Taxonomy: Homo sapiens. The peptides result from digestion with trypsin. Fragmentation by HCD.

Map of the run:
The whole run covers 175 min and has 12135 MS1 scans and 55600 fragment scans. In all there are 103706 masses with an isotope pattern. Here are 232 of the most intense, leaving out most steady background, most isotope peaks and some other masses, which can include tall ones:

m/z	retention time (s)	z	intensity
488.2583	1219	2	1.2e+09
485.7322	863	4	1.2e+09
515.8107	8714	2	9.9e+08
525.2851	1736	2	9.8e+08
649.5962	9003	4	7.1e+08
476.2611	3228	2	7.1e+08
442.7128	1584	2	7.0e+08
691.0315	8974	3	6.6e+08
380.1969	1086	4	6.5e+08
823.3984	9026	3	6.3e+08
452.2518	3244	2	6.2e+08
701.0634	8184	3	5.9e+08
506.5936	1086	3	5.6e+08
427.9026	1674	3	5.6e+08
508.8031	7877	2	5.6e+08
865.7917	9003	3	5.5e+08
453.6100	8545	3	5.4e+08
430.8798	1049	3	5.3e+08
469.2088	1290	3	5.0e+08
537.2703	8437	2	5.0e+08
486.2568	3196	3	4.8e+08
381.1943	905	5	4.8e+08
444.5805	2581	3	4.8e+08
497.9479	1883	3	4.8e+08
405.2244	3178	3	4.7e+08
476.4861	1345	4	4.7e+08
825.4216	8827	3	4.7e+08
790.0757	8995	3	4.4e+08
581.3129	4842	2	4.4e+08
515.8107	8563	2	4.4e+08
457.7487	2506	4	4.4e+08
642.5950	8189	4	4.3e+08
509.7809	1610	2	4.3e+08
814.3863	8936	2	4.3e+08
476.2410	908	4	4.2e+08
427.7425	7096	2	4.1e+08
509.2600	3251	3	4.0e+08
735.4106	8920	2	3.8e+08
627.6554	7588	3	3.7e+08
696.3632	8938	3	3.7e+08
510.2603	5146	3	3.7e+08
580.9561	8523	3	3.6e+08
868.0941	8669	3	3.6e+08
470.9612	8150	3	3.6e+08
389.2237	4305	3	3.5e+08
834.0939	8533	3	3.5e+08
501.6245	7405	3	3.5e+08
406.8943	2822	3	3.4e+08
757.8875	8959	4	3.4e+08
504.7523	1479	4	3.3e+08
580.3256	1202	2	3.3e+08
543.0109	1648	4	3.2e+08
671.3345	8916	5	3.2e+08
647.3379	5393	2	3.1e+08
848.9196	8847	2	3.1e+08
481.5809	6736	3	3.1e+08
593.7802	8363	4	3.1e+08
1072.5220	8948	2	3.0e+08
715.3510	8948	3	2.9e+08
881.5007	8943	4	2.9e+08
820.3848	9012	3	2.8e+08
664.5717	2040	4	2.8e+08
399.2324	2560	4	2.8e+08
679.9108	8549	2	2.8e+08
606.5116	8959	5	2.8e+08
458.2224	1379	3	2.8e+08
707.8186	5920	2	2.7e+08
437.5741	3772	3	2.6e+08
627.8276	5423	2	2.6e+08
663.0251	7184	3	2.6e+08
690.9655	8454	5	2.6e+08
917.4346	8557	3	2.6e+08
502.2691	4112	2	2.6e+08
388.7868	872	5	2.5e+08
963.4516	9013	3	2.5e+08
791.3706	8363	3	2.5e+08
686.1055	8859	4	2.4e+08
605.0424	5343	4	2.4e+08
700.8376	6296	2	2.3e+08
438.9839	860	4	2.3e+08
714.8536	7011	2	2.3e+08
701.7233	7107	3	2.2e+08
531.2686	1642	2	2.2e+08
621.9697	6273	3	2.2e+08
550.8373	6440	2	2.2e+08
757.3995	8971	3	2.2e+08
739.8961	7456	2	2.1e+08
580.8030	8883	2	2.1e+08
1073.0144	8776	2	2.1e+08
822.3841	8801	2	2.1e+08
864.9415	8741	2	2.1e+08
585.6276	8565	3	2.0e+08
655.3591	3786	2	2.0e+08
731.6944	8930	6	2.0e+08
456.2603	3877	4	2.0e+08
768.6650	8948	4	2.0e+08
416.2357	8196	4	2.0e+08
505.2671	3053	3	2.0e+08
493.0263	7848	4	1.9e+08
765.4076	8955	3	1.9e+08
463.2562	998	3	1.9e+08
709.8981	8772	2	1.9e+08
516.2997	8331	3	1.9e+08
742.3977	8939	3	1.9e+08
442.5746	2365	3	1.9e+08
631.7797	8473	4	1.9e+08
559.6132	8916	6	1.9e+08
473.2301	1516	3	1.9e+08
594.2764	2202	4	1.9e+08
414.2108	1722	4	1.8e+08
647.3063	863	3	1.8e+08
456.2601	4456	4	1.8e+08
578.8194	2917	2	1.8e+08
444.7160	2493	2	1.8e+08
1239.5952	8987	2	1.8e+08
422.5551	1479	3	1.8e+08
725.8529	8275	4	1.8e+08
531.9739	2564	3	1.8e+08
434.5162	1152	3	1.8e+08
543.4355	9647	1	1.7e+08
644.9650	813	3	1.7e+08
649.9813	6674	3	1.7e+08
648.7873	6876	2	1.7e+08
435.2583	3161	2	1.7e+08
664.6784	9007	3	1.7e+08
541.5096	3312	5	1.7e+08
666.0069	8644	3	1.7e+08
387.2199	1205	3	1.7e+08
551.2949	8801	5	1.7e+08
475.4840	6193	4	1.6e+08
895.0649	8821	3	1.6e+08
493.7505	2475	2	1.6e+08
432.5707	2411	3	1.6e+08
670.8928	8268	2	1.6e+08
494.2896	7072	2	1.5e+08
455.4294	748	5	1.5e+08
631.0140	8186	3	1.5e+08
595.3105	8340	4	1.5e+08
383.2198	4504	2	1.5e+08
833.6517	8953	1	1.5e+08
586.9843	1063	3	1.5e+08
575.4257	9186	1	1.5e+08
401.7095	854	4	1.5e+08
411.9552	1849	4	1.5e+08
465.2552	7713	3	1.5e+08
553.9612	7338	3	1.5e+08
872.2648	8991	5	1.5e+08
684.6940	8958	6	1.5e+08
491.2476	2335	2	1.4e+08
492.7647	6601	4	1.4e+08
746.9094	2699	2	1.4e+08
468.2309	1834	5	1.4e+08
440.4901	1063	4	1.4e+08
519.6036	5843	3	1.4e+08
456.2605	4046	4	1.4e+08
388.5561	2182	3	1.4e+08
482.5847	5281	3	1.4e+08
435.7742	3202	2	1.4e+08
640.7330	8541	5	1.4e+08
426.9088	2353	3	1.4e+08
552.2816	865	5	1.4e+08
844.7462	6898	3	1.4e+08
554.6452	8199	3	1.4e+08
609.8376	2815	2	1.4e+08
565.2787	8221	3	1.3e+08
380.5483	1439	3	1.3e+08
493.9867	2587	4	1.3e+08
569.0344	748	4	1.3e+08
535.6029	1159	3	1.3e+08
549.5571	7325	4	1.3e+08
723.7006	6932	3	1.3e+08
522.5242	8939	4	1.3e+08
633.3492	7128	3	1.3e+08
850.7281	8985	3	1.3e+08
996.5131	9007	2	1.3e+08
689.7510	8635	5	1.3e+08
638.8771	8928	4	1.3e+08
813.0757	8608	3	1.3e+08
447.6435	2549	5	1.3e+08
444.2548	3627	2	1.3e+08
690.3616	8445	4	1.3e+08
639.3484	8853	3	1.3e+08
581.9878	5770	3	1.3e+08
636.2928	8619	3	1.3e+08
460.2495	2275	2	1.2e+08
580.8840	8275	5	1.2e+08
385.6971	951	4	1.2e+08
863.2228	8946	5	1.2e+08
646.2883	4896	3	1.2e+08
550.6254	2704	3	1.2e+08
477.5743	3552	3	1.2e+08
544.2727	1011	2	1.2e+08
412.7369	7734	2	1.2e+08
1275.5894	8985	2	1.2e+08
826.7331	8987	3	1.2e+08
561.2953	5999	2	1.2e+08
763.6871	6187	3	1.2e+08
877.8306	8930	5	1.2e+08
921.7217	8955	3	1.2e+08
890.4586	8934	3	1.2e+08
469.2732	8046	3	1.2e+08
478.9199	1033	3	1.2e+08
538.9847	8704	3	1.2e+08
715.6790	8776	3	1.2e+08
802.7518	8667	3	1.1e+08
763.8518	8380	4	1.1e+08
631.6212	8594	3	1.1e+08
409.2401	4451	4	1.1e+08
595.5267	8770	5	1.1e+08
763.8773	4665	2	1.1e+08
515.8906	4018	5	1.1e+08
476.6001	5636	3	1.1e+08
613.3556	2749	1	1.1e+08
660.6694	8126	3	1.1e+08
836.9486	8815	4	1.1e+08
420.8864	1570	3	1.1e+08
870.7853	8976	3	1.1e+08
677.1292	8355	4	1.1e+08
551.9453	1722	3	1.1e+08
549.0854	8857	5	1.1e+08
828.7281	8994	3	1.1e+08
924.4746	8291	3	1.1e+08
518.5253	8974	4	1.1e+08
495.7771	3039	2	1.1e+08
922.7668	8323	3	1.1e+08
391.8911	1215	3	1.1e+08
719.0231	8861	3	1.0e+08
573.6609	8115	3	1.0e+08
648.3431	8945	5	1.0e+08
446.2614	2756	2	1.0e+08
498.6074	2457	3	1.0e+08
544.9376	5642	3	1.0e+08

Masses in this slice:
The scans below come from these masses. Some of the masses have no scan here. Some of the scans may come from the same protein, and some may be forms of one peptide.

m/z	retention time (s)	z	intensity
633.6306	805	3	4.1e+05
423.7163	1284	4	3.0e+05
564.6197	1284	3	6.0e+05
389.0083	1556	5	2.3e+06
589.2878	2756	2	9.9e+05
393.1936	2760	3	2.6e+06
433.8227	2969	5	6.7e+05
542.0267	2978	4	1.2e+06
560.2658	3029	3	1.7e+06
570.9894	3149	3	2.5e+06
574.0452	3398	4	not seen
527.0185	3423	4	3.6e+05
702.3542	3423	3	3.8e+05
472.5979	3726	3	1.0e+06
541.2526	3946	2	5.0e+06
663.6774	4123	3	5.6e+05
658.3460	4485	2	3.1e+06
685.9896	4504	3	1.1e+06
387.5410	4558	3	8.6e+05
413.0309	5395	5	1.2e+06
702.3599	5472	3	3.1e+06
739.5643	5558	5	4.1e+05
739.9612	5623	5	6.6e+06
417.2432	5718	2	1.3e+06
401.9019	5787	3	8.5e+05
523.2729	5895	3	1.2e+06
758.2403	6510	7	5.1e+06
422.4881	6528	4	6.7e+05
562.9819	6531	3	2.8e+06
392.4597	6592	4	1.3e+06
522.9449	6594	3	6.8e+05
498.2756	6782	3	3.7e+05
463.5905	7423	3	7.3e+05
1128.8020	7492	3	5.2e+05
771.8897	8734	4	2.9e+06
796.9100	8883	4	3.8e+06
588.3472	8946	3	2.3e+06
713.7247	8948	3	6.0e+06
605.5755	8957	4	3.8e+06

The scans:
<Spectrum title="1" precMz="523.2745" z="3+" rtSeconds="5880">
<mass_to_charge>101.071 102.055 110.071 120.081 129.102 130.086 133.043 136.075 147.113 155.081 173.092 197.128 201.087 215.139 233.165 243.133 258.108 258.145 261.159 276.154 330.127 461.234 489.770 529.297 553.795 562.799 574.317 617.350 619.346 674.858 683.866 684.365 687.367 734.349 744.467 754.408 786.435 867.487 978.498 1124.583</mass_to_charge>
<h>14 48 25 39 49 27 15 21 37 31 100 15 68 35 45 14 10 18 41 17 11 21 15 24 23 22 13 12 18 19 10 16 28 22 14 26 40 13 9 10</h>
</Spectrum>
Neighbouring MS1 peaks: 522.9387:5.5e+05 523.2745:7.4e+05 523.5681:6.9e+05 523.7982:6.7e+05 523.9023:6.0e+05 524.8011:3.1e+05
Peak assignments: y1 +K 147.113, y2 +E 276.154, y5 +EVI 617.350, y6 +H 754.408, y7 +L 867.487, y9 +EQ 1124.583, y9++ 562.799, y10++ +I 619.346, y11++ +E 683.866, b2 +AE 201.087, b3 +E 330.127, y1-H2O 129.102, y1-NH3 130.086, y2-H2O 258.145, y8-NH3++ 489.770, y9-H2O++ 553.795, y11-H2O++ 674.858, a2 173.092, int. EI-CO 215.139, int. EI 243.133, int. EQ 258.108, imm Q 101.071, imm E 102.055, imm H 110.071, y11++ 13C 684.365
Sequence: AEEIEQLHEVIEK isolated at M+1 [0.99]

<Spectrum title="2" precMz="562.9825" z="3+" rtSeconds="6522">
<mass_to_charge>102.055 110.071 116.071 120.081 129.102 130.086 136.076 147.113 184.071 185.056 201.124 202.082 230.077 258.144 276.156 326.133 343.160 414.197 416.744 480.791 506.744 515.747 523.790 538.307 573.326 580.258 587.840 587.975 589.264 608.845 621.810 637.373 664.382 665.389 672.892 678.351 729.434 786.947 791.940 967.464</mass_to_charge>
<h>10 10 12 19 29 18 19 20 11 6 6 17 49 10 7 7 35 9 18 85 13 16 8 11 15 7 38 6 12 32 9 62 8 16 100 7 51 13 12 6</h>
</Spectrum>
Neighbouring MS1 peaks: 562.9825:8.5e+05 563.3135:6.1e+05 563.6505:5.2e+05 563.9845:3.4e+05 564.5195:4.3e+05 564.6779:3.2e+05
Peak assignments: y1 +K 147.113, y8++ 480.791, y9++ +D 538.307, y10++ +V 587.840, y11++ +V 637.373, y12++ +A 672.892, y13++ +L 729.434, y14++ +D 786.947, b2 +ND 230.077, b3 +L 343.160, b4 +A 414.197, y1-H2O 129.102, y1-NH3 130.086, y12-NH3++ 664.382, b3-NH3 326.133, a2 202.082
Sequence: NDLAVVDVRIGMTRK [0.99]

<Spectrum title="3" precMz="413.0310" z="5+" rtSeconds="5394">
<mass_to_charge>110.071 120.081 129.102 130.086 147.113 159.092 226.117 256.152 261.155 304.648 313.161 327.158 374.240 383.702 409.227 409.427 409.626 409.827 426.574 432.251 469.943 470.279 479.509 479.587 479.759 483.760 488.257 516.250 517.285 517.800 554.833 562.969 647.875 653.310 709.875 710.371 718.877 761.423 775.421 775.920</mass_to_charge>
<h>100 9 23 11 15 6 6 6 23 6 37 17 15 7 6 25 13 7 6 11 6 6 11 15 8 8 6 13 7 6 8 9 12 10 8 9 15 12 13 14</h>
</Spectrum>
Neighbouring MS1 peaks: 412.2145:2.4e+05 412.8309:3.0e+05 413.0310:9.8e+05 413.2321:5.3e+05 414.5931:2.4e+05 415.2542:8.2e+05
Peak assignments: y1 +K 147.113, y2 +N 261.155, y3 +I 374.240, y4++ +H 256.152, y9++ 554.833, y10++ +W 647.875, y10+++ 432.251, y11+++ +L 469.943, b5 516.250, b6 +H 653.310, b6++ 327.158, b7++ +L 383.702, b12++ 718.877, b12+++ 479.587, b13++ +I 775.421, b13+++ 517.285, b14+++ +H 562.969, y1-H2O 129.102, y1-NH3 130.086, b3-H2O 313.161, b12-H2O++ 709.875, b12-NH3++ 710.371, a5 488.257, prec-H2O^5 409.227, prec-NH3^5 409.427, imm H 110.071, imm W 159.092, prec-NH3^5 13C 409.626, prec-NH3^5 13C2 409.827, y11+++ 13C 470.279, b13++ 13C 775.920
Sequence: SSRGQHLWQRLSIHINK isolated at M+1 [0.99]

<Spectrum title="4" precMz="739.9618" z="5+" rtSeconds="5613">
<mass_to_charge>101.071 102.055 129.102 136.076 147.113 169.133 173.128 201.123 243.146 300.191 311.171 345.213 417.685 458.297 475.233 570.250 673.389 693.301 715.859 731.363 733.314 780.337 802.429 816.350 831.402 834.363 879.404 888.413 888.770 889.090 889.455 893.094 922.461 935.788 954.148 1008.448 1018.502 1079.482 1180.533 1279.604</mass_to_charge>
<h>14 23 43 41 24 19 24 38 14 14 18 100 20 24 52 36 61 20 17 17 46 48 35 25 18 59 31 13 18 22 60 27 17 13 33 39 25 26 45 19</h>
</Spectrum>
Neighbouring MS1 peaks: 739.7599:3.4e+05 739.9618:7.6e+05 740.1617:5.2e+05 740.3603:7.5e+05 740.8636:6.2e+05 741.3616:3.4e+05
Peak assignments: y1 +K 147.113, y3 +PT 345.213, y4 +L 458.297, y6 +SQ 673.389, y7 +E 802.429, y8 +S 889.455, y9 +E 1018.502, y13++ 715.859, y25+++ 888.770, y27+++ +PV 954.148, b2 +KN 243.146, b5 +PDD 570.250, b6 +Y 733.314, b7 +T 834.363, b7++ 417.685, y1-H2O 129.102, b7-H2O 816.350, int. PVN 311.171, imm Q 101.071, imm E 102.055, imm Y 136.076
Sequence: KNPDDYTPVNIDGAHAQRVGDVQGQESESQLPTK isolated at M+2 [0.85]

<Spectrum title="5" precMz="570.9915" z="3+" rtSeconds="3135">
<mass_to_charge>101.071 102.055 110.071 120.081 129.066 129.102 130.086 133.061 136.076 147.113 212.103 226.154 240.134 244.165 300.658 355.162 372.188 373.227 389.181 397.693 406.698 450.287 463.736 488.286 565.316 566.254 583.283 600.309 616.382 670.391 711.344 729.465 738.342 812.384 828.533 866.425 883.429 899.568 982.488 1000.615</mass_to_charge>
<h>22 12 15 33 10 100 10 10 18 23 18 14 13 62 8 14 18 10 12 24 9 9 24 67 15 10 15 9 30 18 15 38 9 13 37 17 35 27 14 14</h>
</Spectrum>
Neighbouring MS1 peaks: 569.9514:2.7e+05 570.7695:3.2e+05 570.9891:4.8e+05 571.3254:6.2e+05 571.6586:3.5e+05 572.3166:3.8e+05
Peak assignments: y1 +K 147.113, y2 +P 244.165, y4 +PF 488.286, y5 +K 616.382, y6 +I 729.465, y7 +V 828.533, y8 +A 899.568, y8++ 450.287, y9 +T 1000.615, y12++ +PNQ 670.391, b3 +KEN 372.188, b5 +PN 583.283, b6 +Q 711.344, b7 +T 812.384, b7++ 406.698, b8 +A 883.429, b9 +V 982.488, y1-H2O 129.102, y1-NH3 130.086, y2-H2O 226.154, b2-H2O 240.134, b3-NH3 355.162, b5-NH3 566.254, b7-H2O++ 397.693, prec-NH3+++ 565.316, int. NP 212.103, imm Q 101.071, imm E 102.055, imm F 120.081
Sequence: KENPNQTAVIKPFPK [0.99]

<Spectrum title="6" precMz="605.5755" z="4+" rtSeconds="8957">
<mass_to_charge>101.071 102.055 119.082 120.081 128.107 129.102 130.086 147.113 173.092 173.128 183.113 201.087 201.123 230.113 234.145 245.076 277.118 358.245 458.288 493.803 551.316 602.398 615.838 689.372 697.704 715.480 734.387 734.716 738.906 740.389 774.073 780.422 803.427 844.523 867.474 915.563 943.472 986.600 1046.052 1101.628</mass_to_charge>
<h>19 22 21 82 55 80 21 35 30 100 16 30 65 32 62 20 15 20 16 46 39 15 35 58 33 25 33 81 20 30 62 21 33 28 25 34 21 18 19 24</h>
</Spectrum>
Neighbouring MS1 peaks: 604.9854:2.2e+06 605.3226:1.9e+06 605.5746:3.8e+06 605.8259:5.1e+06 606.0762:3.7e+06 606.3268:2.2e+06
Peak assignments: y1 +K 147.113, y2 +S 234.145, y5 +RLV 602.398, y6 +I 715.480, y6++ 358.245, y7 +E 844.523, y8 +A 915.563, y8++ 458.288, y9 +A 986.600, y9++ 493.803, y10 +D 1101.628, y10++ 551.316, y11++ +E 615.838, y12++ +F 689.372, y13++ +V 738.906, y14++ +E 803.427, y15++ +K 867.474, y18++ +DEL 1046.052, y18+++ 697.704, y19+++ +Q 740.389, y20+++ +T 774.073, b2 +VT 201.123, b8 943.472, y1-H2O 129.102, y1-NH3 130.086, b2-H2O 183.113, a2 173.128, int. AE-CO 173.092, int. AE 201.087, int. TQ 230.113, int. DE 245.076, int. FE 277.118, imm Q 101.071, imm E 102.055, imm F 120.081
Sequence: VTQDELKEVFEDAAEIRLVSK [0.99]

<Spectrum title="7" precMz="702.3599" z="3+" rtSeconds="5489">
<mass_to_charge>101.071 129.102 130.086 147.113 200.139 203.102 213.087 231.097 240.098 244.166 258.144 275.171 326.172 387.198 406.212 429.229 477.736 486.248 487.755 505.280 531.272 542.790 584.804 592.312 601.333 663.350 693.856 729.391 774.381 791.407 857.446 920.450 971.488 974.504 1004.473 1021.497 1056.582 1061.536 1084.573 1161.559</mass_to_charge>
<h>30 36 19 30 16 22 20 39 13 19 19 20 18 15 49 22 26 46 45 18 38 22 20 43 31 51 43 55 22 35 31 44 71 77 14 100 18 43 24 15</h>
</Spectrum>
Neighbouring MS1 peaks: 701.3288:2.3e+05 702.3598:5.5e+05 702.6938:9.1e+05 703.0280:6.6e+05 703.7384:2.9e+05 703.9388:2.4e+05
Peak assignments: y1 +K 147.113, y2 +Q 275.171, y3 +M 406.212, y4 +V 505.280, y5 +S 592.312, y6 +A 663.350, y7 +Q 791.407, y8 +E 920.450, y9 +T 1021.497, b2 +TE 231.097, b3 +R 387.198, b5 +TI 601.333, b6 +Q 729.391, b7 +Q 857.446, b7++ 429.229, b8 +N 971.488, b8++ 486.248, b9 +I 1084.573, b9++ 542.790, y1-H2O 129.102, y1-NH3 130.086, y2-NH3 258.144, y7-NH3 774.381, y9-NH3 1004.473, b2-H2O 213.087, b8-NH3++ 477.736, b10-NH3++ 584.804, a2 203.102, a9 1056.582, imm Q 101.071
Sequence: TERTIQQNITEQASVMQK [0.99]

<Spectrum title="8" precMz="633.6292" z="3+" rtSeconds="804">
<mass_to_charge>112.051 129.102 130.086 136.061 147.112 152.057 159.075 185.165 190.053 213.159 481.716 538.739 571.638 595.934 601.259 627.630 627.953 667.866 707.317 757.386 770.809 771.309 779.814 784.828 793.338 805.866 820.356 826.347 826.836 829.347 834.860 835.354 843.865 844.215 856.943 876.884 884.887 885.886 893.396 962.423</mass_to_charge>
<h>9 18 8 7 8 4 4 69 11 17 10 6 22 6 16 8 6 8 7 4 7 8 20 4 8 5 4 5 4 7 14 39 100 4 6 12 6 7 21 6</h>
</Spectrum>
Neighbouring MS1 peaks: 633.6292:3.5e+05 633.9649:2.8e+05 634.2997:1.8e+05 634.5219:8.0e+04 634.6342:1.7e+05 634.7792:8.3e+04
Peak assignments: y1 +K 147.112, y11++ 707.317, y13++ +GD 793.338, y14++ +T 843.865, y15++ +V 893.396, y15+++ 595.934, b2 +LV 213.159, b7 757.386, b15++ 876.884, y1-H2O 129.102, y1-NH3 130.086, y13-NH3++ 784.828, y14-H2O++ 834.860, y14-NH3++ 835.354, y15-NH3++ 884.887, a2 185.165, prec-H2O+++ 627.630, prec-NH3+++ 627.953, int. TG 159.075
Sequence: LVTGDRN[Deamidated]NSSC[Carbamidomethyl]RNYNK [0.60]; alternatively LVTGDRNNSSC[Carbamidomethyl]RNYN[Deamidated]K [0.10]; alternatively LVTGDRNNSSC[Carbamidomethyl]RN[Deamidated]YNK [0.10]; alternatively LVTGDRNN[Deamidated]SSC[Carbamidomethyl]RNYNK [0.05]

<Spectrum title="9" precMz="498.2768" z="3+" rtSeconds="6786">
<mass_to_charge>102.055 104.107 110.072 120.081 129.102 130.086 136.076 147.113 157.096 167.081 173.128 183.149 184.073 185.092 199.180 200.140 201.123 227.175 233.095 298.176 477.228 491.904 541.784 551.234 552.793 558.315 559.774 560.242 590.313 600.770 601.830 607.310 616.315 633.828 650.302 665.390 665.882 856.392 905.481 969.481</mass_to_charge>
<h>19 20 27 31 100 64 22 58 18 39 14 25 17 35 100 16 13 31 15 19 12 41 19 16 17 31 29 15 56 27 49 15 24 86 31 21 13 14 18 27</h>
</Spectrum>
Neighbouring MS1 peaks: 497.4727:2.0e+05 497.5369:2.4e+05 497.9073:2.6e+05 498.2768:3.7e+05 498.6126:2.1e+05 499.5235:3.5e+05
Peak assignments: y1 +K 147.113, y7 856.392, y8 +L 969.481, y9++ +I 541.784, y10++ +P 590.313, y11++ +S 633.828, b2 +LL 227.175, y1-H2O 129.102, y1-NH3 130.086, y8-CH4SO 905.481, y10-CH4SO++ 558.315, y11-CH4SO++ 601.830, a2 199.180, int. LSP 298.176, imm Y 136.076
Sequence: LLSPILARYGM[Oxidation]DK [0.99]

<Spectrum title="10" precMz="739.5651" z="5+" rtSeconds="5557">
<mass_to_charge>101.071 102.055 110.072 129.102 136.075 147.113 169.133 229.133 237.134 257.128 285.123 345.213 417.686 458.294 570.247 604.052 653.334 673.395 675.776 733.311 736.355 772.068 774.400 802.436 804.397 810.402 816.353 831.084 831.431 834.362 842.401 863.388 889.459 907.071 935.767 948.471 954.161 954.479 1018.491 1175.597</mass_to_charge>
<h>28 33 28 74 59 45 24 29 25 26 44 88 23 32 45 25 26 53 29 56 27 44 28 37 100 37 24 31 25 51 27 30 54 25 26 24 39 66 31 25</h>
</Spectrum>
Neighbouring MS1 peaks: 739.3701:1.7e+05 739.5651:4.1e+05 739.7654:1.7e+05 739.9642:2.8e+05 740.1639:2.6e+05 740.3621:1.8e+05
Peak assignments: y1 +K 147.113, y3 +PT 345.213, y4 +L 458.294, y6 +SQ 673.395, y7 +E 802.436, y8 +S 889.459, y9 +E 1018.491, y27+++ 954.161, b5 570.247, b6 +Y 733.311, b7 +T 834.362, b7++ 417.686, b23+++ 831.084, b26+++ +GQE 935.767, y1-H2O 129.102, y16-H2O++ 842.401, b7-H2O 816.353, imm Q 101.071, imm E 102.055, imm H 110.072, imm Y 136.075
Sequence: KNPDDYTPVNIDGAHAQRVGDVQGQESESQLPTK [0.90]

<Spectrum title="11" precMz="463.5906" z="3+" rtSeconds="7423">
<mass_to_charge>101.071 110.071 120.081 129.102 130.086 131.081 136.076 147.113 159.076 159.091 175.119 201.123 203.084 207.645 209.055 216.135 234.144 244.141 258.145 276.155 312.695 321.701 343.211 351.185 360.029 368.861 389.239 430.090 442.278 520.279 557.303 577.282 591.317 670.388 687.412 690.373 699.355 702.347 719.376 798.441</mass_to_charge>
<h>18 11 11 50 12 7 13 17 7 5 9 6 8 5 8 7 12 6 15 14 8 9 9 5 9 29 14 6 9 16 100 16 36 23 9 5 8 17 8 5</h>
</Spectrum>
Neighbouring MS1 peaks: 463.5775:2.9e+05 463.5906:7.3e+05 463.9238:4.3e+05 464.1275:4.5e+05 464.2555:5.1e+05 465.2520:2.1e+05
Peak assignments: y1 +K 147.113, y2 +E 276.155, y3 +L 389.239, y4 +M 520.279, y5 +A 591.317, y6 +Q 719.376, b2 +SR 244.141, b3 +V 343.211, b4 +V 442.278, b5 +D 557.303, b6 +L 670.388, b7 +Q 798.441, y1-H2O 129.102, y1-NH3 130.086, y2-H2O 258.145, y6-NH3 702.347, y6-H2O++ 351.185, int. AM 203.084, imm Q 101.071
Sequence: SRVVDLQAMLEK [0.99]

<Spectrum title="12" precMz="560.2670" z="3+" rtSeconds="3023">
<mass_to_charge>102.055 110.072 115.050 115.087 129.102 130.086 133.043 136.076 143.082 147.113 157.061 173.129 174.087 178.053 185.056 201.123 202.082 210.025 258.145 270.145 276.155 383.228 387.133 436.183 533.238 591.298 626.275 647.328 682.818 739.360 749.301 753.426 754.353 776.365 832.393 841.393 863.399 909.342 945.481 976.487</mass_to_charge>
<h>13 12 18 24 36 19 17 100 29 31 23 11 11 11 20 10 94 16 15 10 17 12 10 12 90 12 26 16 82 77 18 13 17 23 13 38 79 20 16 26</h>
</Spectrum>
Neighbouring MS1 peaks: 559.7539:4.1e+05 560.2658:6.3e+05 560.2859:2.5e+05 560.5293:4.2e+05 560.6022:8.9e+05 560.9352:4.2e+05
Peak assignments: y1 +K 147.113, y2 +E 276.155, y3 +C[Carbamidomethyl] 436.183, y4 +P 533.238, y7 +C[Carbamidomethyl]SE 909.342, y10++ +RSV 626.275, y11++ +I 682.818, y12++ +I 739.360, b2 +SN 202.082, y1-H2O 129.102, y1-NH3 130.086, y2-H2O 258.145, b2-NH3 185.056, b7-NH3 753.426, a2 174.087, int. EPC[Carbamidomethyl] 387.133, imm E 102.055, imm C(cam) 133.043
Sequence: SNIIRSVC[Carbamidomethyl]SEPC[Carbamidomethyl]EK [0.99]
Probable second peptide in the scan: AALSEEELEK, charge 2, m/z 559.78; its peaks: b2 143.082, y5 647.328, y6 776.365, y7 863.399, y8 976.487

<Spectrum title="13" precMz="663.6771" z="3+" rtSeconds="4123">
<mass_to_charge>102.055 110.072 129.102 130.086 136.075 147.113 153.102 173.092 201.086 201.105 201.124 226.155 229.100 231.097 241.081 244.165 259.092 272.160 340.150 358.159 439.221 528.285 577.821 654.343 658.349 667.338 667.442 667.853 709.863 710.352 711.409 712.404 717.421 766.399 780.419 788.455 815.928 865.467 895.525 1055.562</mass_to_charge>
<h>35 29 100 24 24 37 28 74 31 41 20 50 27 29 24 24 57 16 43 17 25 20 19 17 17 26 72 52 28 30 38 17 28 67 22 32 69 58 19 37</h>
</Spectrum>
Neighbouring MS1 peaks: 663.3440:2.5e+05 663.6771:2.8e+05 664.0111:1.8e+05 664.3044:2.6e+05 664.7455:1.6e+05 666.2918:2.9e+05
Peak assignments: y1 +K 147.113, y6 717.421, y7 +A 788.455, y12++ 709.863, y13++ +L 766.399, y14++ +V 815.928, y15++ +V 865.467, b2 +EE 259.092, b3 +V 358.159, y1-H2O 129.102, y1-NH3 130.086, b2-H2O 241.081, b3-H2O 340.150, b4-H2O 439.221, a1 102.055, a2 231.097, int. EA-CO 173.092, int. EA 201.086
Sequence: EEVVLRC[Carbamidomethyl]GQEAAELKEK isolated at M+1 [0.90]

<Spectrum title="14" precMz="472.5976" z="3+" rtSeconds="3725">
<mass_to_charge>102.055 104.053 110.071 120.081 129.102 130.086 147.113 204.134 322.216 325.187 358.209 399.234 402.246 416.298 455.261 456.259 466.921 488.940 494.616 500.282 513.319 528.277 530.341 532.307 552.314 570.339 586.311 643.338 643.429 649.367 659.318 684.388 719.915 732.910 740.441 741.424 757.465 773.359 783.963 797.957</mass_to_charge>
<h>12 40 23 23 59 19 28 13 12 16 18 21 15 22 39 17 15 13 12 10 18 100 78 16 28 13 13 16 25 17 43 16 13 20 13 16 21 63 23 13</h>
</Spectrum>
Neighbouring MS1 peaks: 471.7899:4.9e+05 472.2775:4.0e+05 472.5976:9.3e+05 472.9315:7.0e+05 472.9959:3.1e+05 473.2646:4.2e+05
Peak assignments: y1 +K 147.113, y3 +IR 416.298, y4 +N 530.341, y5 +I 643.429, y5++ 322.216, y6 +N 757.465, b3 +RLE 399.234, b4 +E 528.277, b5 +M 659.318, b6 +N 773.359, y1-H2O 129.102, y1-NH3 130.086, y4-NH3 513.319, y6-NH3 740.441, a4 500.282, prec-NH3+++ 466.921, int. NINI 455.261, imm E 102.055, imm M 104.053
Sequence: RLEEMNINIRK [0.99]

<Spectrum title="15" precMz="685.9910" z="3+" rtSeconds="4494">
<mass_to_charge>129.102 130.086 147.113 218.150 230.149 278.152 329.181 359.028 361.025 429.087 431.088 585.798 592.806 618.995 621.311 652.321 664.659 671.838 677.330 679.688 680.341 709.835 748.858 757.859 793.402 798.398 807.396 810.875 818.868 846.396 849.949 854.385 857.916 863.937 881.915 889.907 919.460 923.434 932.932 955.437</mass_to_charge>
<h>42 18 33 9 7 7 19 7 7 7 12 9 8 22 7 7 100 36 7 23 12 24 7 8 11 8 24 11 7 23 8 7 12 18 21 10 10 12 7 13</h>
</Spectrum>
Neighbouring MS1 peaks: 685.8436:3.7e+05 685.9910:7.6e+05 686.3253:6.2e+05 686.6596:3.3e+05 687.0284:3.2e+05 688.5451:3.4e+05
Peak assignments: none
Sequence: unassigned

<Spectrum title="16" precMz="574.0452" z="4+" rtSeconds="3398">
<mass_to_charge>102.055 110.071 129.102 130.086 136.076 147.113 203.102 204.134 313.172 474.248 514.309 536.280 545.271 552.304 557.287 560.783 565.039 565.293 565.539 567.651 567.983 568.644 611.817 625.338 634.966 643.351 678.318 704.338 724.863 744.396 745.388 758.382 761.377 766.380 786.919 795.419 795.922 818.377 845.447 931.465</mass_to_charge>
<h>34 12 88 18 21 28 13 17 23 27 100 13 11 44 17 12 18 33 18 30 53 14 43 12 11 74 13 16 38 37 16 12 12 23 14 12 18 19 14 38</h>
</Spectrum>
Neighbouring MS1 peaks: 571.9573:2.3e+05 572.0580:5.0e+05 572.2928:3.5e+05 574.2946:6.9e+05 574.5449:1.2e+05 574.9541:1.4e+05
Peak assignments: y1 +K 147.113, y5 514.309, y6 +E 643.351, y7 +T 744.396, y8 +T 845.447, y10++ +PE 536.280, y15++ 795.419, b4 474.248, b6 +TE 704.338, b8 +GG 818.377, b9 +I 931.465, b11++ +KY 611.817, b13++ +PE 724.863, y1-H2O 129.102, y1-NH3 130.086, y6-H2O 625.338, y6-H2O++ 313.172, b5-H2O 557.287, b14-H2O++ 766.380, int. TT 203.102, imm E 102.055, imm Y 136.076, y15++ 13C 795.922
Sequence: RMSVTEGGIKYPETTEGGRPK [0.99]

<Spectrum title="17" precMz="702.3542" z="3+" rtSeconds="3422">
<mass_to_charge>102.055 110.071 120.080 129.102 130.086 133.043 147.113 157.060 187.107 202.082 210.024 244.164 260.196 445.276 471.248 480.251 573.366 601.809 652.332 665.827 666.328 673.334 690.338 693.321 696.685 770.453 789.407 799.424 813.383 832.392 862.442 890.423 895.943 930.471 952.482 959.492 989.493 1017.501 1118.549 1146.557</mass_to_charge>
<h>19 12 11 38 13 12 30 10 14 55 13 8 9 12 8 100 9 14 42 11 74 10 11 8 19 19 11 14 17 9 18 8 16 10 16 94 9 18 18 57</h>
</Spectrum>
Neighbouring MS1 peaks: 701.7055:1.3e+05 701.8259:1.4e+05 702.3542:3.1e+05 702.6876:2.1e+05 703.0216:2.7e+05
Against scan 12, the neutral mass is about 426.26 Da heavier. Recurring here: scan 12's b2 and y1. Shifted by that mass, divided by the ion's charge: scan 12's y3 to 862.442 (y7 here), y4 to 959.492 (y8 here), y11++ to 895.943 (y15++ here), y12++ to 952.482 (y16++ here).
Peak assignments: y1 +K 147.113, y2 +I 260.196, y4 +GQ 445.276, y5 +K 573.366, y7 +C[Carbamidomethyl]E 862.442, y8 +P 959.492, y8++ 480.251, y15++ 895.943, y16++ +I 952.482, b2 +SN 202.082, b7 770.453, b8 +C[Carbamidomethyl] 930.471, b9 +S 1017.501, b10 +E 1146.557, y1-H2O 129.102, y1-NH3 130.086, y8-H2O++ 471.248, b12-H2O++ 693.321, prec-NH3+++ 696.685, int. SV 187.107, imm E 102.055, imm C(cam) 133.043
Sequence: SNIIRSVC[Carbamidomethyl]SEPC[Carbamidomethyl]EKGQIK [0.99]

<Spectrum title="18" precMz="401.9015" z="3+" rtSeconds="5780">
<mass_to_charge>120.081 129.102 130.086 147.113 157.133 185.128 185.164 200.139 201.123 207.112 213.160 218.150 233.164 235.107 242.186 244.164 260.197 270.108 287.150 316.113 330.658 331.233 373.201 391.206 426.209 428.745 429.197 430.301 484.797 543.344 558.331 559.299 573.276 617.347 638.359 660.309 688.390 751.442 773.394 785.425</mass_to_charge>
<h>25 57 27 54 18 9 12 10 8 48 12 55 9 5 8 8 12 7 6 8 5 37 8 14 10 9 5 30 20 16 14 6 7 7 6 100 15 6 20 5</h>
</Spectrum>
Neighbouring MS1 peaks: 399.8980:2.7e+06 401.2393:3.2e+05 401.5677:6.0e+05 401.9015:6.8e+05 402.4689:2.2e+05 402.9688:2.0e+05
Peak assignments: y1 +K 147.113, y2 +I 260.197, y3 +A 331.233, y4 +V 430.301, b2++ +KK 129.102, y1-NH3 130.086, y2-H2O 242.186
Sequence: KKDSVDTVAIK [0.95]

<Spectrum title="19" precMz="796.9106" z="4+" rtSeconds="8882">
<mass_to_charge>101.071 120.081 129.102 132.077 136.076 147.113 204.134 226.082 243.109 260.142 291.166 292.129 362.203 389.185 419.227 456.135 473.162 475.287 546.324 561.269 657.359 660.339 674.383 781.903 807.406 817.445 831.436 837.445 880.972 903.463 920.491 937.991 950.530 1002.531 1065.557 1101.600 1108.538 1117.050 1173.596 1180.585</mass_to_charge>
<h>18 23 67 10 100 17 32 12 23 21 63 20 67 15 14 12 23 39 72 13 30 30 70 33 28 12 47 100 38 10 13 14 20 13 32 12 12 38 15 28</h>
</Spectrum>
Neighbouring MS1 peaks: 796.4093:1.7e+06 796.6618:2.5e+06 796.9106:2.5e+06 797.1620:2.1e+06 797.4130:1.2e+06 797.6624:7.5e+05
Peak assignments: y1 +K 147.113, y2 +G 204.134, y3 +S 291.166, y4 +A 362.203, y5 +L 475.287, y6 +A 546.324, y7 +Q 674.383, y8 +Y 837.445, y8++ 419.227, y9 +L 950.530, y10 +D 1065.557, y11 +D 1180.585, b2 +MK 260.142, b3 +E 389.185, b5 +TA 561.269, b6 +V 660.339, b7 +F 807.406, b8 +I 920.491, b14++ 781.903, b15++ +V 831.436, b16++ +V 880.972, b17++ +N 937.991, b20++ +QDD 1117.050, b21++ +L 1173.596, y1-H2O 129.102, y7-NH3 657.359, b20-NH3++ 1108.538, int. NQ 243.109, int. YQ 292.129, int. NQDD 473.162, imm Q 101.071, imm F 120.081, imm Y 136.076
Sequence: MKETAVFINISRGDVVNQDDLYQALASGK isolated at M+2 [0.99]

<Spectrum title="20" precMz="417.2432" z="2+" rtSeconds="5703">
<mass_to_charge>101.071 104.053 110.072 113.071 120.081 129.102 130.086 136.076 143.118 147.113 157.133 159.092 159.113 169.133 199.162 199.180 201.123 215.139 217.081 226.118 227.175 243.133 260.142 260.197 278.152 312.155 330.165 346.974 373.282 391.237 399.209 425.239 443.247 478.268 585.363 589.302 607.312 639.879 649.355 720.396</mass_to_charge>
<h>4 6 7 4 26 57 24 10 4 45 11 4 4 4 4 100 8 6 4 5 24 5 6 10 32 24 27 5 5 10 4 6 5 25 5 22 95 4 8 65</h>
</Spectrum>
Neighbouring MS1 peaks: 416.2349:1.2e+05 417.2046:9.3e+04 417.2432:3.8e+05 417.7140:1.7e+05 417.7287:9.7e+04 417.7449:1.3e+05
Peak assignments: y1 +K 147.113, y2 +M 278.152, y3 +L 391.237, y4 +S 478.268, y5 +E 607.312, y6 +L 720.396, b2 +LL 227.175, b4 +ES 443.247, y1-H2O 129.102, y1-NH3 130.086, y2-H2O 260.142, y5-H2O 589.302, b4-H2O 425.239, a2 199.180, int. SL 201.123, int. LE-CO 215.139, int. ES 217.081, int. LE 243.133, int. LES-H2O 312.155, int. LES 330.165, imm M 104.053
Sequence: LLESLMK [0.99]

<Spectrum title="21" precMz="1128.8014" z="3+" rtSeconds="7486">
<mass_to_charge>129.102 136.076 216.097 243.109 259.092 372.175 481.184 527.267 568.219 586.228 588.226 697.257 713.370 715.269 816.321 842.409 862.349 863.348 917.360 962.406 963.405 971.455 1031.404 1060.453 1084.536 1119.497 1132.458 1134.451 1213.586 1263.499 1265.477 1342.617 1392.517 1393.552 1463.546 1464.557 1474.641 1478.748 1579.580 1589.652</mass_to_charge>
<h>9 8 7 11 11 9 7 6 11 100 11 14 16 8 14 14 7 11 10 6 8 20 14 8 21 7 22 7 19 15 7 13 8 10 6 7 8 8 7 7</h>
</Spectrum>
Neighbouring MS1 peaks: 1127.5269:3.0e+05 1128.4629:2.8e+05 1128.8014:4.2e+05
Peak assignments: y2 +HS 243.109, y5 +PMD 586.228, y6 +E 715.269, y7 +T 816.321, y8 +T 917.360, y9 +N 1031.404, y10 +T 1132.458, y11 +M 1263.499, y12 +E 1392.517, b5 527.267, b7 +SV 713.370, b8 +E 842.409, b9 +E 971.455, b10 +L 1084.536, b11 +E 1213.586, b12 +E 1342.617, y5-H2O 568.219, y6-H2O 697.257, int. SQ 216.097, int. EE 259.092, int. EEL 372.175, int. PMDH 481.184
Sequence: AQRGNSVEELEEMDSQDAEMTNTTEPMDHS isolated at M+3 [0.98]

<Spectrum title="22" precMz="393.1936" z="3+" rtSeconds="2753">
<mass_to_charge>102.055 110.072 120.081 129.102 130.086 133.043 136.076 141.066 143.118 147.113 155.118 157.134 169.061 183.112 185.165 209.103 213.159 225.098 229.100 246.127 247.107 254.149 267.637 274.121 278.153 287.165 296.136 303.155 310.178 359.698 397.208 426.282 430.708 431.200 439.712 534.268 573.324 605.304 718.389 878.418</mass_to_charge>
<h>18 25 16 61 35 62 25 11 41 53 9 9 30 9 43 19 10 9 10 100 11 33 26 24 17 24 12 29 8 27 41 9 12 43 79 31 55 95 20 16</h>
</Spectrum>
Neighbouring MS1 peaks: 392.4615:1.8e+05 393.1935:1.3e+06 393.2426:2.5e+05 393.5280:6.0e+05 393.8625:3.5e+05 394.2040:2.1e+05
Peak assignments: y1 +K 147.113, y2 +Y 310.178, y3 +S 397.208, y4 +H 534.268, y4++ 267.637, y5 +A 605.304, y5++ 303.155, y6 +I 718.389, y6++ 359.698, y7 +C[Carbamidomethyl] 878.418, y7++ 439.712, y1-H2O 129.102, y1-NH3 130.086, y7-H2O++ 430.708, y7-NH3++ 431.200, b2-H2O 169.061, a1 102.055, int. AH 209.103, int. HS 225.098, int. IC[Carbamidomethyl]-CO 246.127, int. IC[Carbamidomethyl] 274.121, int. AHS 296.136, imm H 110.072, imm C(cam) 133.043, imm Y 136.076
Sequence: EGIC[Carbamidomethyl]IAHSYK [0.99]

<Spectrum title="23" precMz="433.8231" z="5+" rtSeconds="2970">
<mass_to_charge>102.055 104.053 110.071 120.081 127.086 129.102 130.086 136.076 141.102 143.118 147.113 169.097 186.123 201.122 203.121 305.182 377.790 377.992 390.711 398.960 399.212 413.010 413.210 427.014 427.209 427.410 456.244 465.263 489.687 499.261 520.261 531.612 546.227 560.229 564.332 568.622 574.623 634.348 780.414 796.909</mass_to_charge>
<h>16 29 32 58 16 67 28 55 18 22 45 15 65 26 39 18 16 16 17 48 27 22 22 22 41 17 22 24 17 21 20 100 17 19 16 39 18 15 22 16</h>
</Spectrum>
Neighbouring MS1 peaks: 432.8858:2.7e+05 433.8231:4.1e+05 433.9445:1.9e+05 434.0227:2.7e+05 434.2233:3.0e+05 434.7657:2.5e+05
Peak assignments: y1 +K 147.113, y4 +C[Carbamidomethyl]RG 520.261, y6 +FI 780.414, y6++ 390.711, y12+++ 499.261, y13++ +P 796.909, y13+++ 531.612, y14+++ +E 574.623, y1-H2O 129.102, y1-NH3 130.086, a2 186.123, imm E 102.055, imm M 104.053, imm H 110.071, imm F 120.081
Sequence: NVMVEPHRHEGVFIC[Carbamidomethyl]RGK [0.90]

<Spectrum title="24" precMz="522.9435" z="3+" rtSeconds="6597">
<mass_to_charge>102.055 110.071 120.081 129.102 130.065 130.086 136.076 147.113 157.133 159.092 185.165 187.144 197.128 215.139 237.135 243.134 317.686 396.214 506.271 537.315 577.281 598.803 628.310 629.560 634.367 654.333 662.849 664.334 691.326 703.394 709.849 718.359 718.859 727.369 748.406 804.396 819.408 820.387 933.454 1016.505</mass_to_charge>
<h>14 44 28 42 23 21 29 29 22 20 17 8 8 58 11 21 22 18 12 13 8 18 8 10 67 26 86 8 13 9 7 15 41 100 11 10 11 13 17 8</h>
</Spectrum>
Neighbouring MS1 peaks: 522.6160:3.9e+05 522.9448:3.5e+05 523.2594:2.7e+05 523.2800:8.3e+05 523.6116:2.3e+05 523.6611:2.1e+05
Peak assignments: y1 +K 147.113, y4 +FRS 537.315, y5 +P 634.367, y5++ 317.686, y6 +N 748.406, y10++ 662.849, y11++ +E 727.369, b2 +IE 243.134, b6 819.408, b7 +N 933.454, y1-H2O 129.102, y1-NH3 130.086, y10-NH3++ 654.333, y11-H2O++ 718.359, y11-NH3++ 718.859, a2 215.139, imm E 102.055, imm F 120.081, imm Y 136.076, imm W 159.092
Sequence: IEYRAWNPFRSK [0.99]

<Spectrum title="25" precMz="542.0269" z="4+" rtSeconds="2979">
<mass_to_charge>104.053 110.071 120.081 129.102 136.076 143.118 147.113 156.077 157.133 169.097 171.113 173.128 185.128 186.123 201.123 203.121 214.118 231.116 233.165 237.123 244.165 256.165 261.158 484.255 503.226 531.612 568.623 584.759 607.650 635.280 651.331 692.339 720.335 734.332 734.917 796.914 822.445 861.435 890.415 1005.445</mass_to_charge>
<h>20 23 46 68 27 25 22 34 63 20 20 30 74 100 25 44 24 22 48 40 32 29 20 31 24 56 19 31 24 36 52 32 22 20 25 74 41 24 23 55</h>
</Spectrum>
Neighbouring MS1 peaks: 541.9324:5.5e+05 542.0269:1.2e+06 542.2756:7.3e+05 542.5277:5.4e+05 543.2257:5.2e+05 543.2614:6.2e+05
The same neutral mass as scan 23, at another charge and at about the same time. The peaks in common include that scan's y1, y13++ and y13+++.
Peak assignments: y1 +K 147.113, y13++ 796.914, y13+++ 531.612, y14++ +E 861.435, y15+++ +V 607.650, y16+++ +M 651.331, b2 +NV 214.118, y1-H2O 129.102, a2 186.123, imm M 104.053, imm H 110.071, imm F 120.081
Sequence: NVMVEPHRHEGVFIC[Carbamidomethyl]RGK [0.90]

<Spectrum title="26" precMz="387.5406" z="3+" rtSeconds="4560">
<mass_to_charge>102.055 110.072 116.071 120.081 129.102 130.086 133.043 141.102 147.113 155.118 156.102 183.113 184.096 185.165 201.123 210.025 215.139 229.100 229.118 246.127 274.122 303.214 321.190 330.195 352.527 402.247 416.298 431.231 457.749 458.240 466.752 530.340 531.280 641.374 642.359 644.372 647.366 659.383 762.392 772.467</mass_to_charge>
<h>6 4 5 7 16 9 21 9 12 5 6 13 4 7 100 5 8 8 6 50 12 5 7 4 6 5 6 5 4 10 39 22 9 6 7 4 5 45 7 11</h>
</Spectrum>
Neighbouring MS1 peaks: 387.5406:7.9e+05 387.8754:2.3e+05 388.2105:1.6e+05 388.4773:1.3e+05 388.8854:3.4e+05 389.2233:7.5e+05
Peak assignments: y1 +K 147.113, y2 +R 303.214, y3 +L 416.298, y4 +N 530.340, y5 +E 659.383, y5++ 330.195, y6 +L 772.467, y7++ +C[Carbamidomethyl] 466.752, b2 +DL 229.118, y1-H2O 129.102, y1-NH3 130.086, y5-H2O 641.374, y5-NH3 642.359, y5-H2O++ 321.190, y7-H2O++ 457.749, y7-NH3++ 458.240, a2 201.123, int. LC[Carbamidomethyl]-CO 246.127, int. LC[Carbamidomethyl] 274.122, imm E 102.055, imm C(cam) 133.043
Sequence: DLC[Carbamidomethyl]LENLRK [0.99]

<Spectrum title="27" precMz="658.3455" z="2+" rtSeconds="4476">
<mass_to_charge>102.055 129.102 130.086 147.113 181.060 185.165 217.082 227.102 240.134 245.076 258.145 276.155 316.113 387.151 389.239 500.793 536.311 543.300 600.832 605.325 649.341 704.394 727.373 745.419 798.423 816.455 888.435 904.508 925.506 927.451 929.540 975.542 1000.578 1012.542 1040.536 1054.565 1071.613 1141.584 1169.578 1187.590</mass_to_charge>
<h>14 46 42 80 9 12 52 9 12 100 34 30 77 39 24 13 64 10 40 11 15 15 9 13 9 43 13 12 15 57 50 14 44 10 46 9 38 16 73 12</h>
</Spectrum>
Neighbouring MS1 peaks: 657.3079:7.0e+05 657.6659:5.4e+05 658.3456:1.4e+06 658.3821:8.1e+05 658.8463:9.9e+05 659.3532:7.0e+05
Peak assignments: y1 +K 147.113, y2 +E 276.155, y3 +L 389.239, y6 +RAE 745.419, b6 727.373, b8 +AE 927.451, b9 +L 1040.536, b10 +E 1169.578, y1-H2O 129.102, y1-NH3 130.086, y2-H2O 258.145, a1 102.055, a9 1012.542, a10 1141.584, prec-H2O++ 649.341
Sequence: ELAEQRAELEK [0.99]
Probable second peptide in the scan: VLQATVVAVGSGSK, charge 2, m/z 658.38; its peaks: y7 605.325, y8 704.394, y10 904.508, y11 975.542

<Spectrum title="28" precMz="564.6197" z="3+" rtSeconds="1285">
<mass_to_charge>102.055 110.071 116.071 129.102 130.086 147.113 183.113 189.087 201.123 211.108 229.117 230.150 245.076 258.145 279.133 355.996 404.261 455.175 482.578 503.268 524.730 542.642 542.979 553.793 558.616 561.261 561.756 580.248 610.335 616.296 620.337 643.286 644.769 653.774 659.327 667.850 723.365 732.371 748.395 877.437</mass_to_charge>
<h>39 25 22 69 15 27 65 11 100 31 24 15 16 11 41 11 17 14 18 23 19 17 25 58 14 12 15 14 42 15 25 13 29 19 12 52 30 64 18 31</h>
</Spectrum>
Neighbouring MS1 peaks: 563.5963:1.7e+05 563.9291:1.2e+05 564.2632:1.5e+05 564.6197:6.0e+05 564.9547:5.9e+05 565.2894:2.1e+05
Peak assignments: y1 +K 147.113, y3 +TR 404.261, y5 +SE 620.337, y6 +Q 748.395, y7 +E 877.437, y8++ +K 503.268, y9++ +T 553.793, y10++ +L 610.335, y11++ +D 667.850, y12++ +E 732.371, b2 +EV 229.117, y1-H2O 129.102, y1-NH3 130.086, y12-H2O++ 723.365, b2-H2O 211.108, b4-H2O 455.175, a1 102.055, a2 201.123, prec-H2O+++ 558.616, int. TK 230.150, int. ED 245.076, int. KE 258.145
Sequence: EVEDLTKEQSETRK [0.99]

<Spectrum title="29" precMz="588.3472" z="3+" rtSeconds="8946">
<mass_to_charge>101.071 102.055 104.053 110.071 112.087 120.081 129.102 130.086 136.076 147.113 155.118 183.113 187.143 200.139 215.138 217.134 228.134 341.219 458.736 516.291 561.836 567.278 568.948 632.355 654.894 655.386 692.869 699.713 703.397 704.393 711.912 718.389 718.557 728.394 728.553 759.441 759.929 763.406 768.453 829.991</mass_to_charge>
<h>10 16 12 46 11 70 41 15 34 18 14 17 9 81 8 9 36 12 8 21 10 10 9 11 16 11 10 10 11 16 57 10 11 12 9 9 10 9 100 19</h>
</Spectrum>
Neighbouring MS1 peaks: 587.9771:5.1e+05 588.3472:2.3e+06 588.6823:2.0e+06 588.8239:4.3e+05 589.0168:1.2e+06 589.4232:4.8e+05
Peak assignments: y1 +K 147.113, y11++ 561.836, y13++ +SV 654.894, y14++ +N 711.912, y15++ +L 768.453, b2 +NL 228.134, b3 +L 341.219, y1-H2O 129.102, y1-NH3 130.086, y14-NH3++ 703.397, y15-H2O++ 759.441, a2 200.139, imm H 110.071, imm R-NH3 112.087
Sequence: NLLNSVIGRALGISHAK [0.90]

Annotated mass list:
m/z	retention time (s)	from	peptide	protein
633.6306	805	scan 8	LVTGDRN[Deamidated]NSSC[Carbamidomethyl]RNYNK (site uncertain)	GJA1
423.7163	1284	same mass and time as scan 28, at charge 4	EVEDLTKEQSETRK	PCNT
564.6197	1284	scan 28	EVEDLTKEQSETRK	PCNT
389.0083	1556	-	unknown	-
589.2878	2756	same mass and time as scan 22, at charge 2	EGIC[Carbamidomethyl]IAHSYK	GRM5
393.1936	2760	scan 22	EGIC[Carbamidomethyl]IAHSYK	GRM5
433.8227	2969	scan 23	NVMVEPHRHEGVFIC[Carbamidomethyl]RGK	FBL
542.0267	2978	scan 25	NVMVEPHRHEGVFIC[Carbamidomethyl]RGK	FBL
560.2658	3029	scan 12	SNIIRSVC[Carbamidomethyl]SEPC[Carbamidomethyl]EK	GRM5
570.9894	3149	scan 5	KENPNQTAVIKPFPK	GRM5
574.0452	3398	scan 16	RMSVTEGGIKYPETTEGGRPK	POLR2A
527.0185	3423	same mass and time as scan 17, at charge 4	SNIIRSVC[Carbamidomethyl]SEPC[Carbamidomethyl]EKGQIK	GRM5
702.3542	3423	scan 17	SNIIRSVC[Carbamidomethyl]SEPC[Carbamidomethyl]EKGQIK	GRM5
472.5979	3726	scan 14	RLEEMNINIRK	PCNT
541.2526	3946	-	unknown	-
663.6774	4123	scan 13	EEVVLRC[Carbamidomethyl]GQEAAELKEK isolated at M+1	PCNT
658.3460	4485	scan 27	ELAEQRAELEK	PCNT
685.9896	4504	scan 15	unknown	-
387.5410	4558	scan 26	DLC[Carbamidomethyl]LENLRK	PCNT
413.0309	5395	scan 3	SSRGQHLWQRLSIHINK isolated at M+1	GRM5
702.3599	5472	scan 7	TERTIQQNITEQASVMQK	VCPIP1
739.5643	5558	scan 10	KNPDDYTPVNIDGAHAQRVGDVQGQESESQLPTK	VCPIP1
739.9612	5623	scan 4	KNPDDYTPVNIDGAHAQRVGDVQGQESESQLPTK isolated at M+2	VCPIP1
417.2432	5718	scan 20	LLESLMK	GRM5
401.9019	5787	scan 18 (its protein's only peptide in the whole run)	KKDSVDTVAIK	TMIE (rests on one peptide)
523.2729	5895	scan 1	AEEIEQLHEVIEK isolated at M+1	PCNT
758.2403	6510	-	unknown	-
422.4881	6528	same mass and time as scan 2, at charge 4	NDLAVVDVRIGMTRK	NCL
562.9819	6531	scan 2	NDLAVVDVRIGMTRK	NCL
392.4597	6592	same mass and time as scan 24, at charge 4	IEYRAWNPFRSK	FBL
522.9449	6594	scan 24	IEYRAWNPFRSK	FBL
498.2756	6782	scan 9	LLSPILARYGM[Oxidation]DK	VCPIP1
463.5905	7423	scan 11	SRVVDLQAMLEK	PCNT
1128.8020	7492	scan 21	AQRGNSVEELEEMDSQDAEMTNTTEPMDHS isolated at M+3	VCPIP1
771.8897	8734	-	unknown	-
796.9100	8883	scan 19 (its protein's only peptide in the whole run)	MKETAVFINISRGDVVNQDDLYQALASGK isolated at M+2	GRHPR (rests on one peptide)
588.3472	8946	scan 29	NLLNSVIGRALGISHAK	DHX30
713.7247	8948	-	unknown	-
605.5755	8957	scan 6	VTQDELKEVFEDAAEIRLVSK	NCL

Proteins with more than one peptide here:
- Scans 1, 11, 13, 14, 26, 27 and 28: 7 peptides of Pericentrin (PCNT, O95613). These scans cover residues 315-331, 355-363, 383-393, 1410-1423, 1566-1576, 1736-1748 and 2799-2810 of its 3336 residues.
- Scans 2 and 6: 2 peptides of Nucleolin (NCL, P19338). These scans cover residues 334-348 and 404-424 of its 710 residues.
- Scans 3, 5, 12, 17, 20 and 22: 6 peptides of Metabotropic glutamate receptor 5 (GRM5, P41594). These scans cover residues 238-247, 437-443, 504-521 and 923-954 of its 1212 residues.
- Scans 4, 7, 9, 10 and 21: 4 peptides of Deubiquitinating protein VCPIP1 (VCPIP1, Q96JH7). These scans cover residues 129-141, 658-691, 712-729 and 1193-1222 of its 1222 residues.
- Scans 23, 24 and 25: 2 peptides of rRNA 2'-O-methyltransferase fibrillarin (FBL, P22087). These scans cover residues 85-102 and 132-143 of its 321 residues.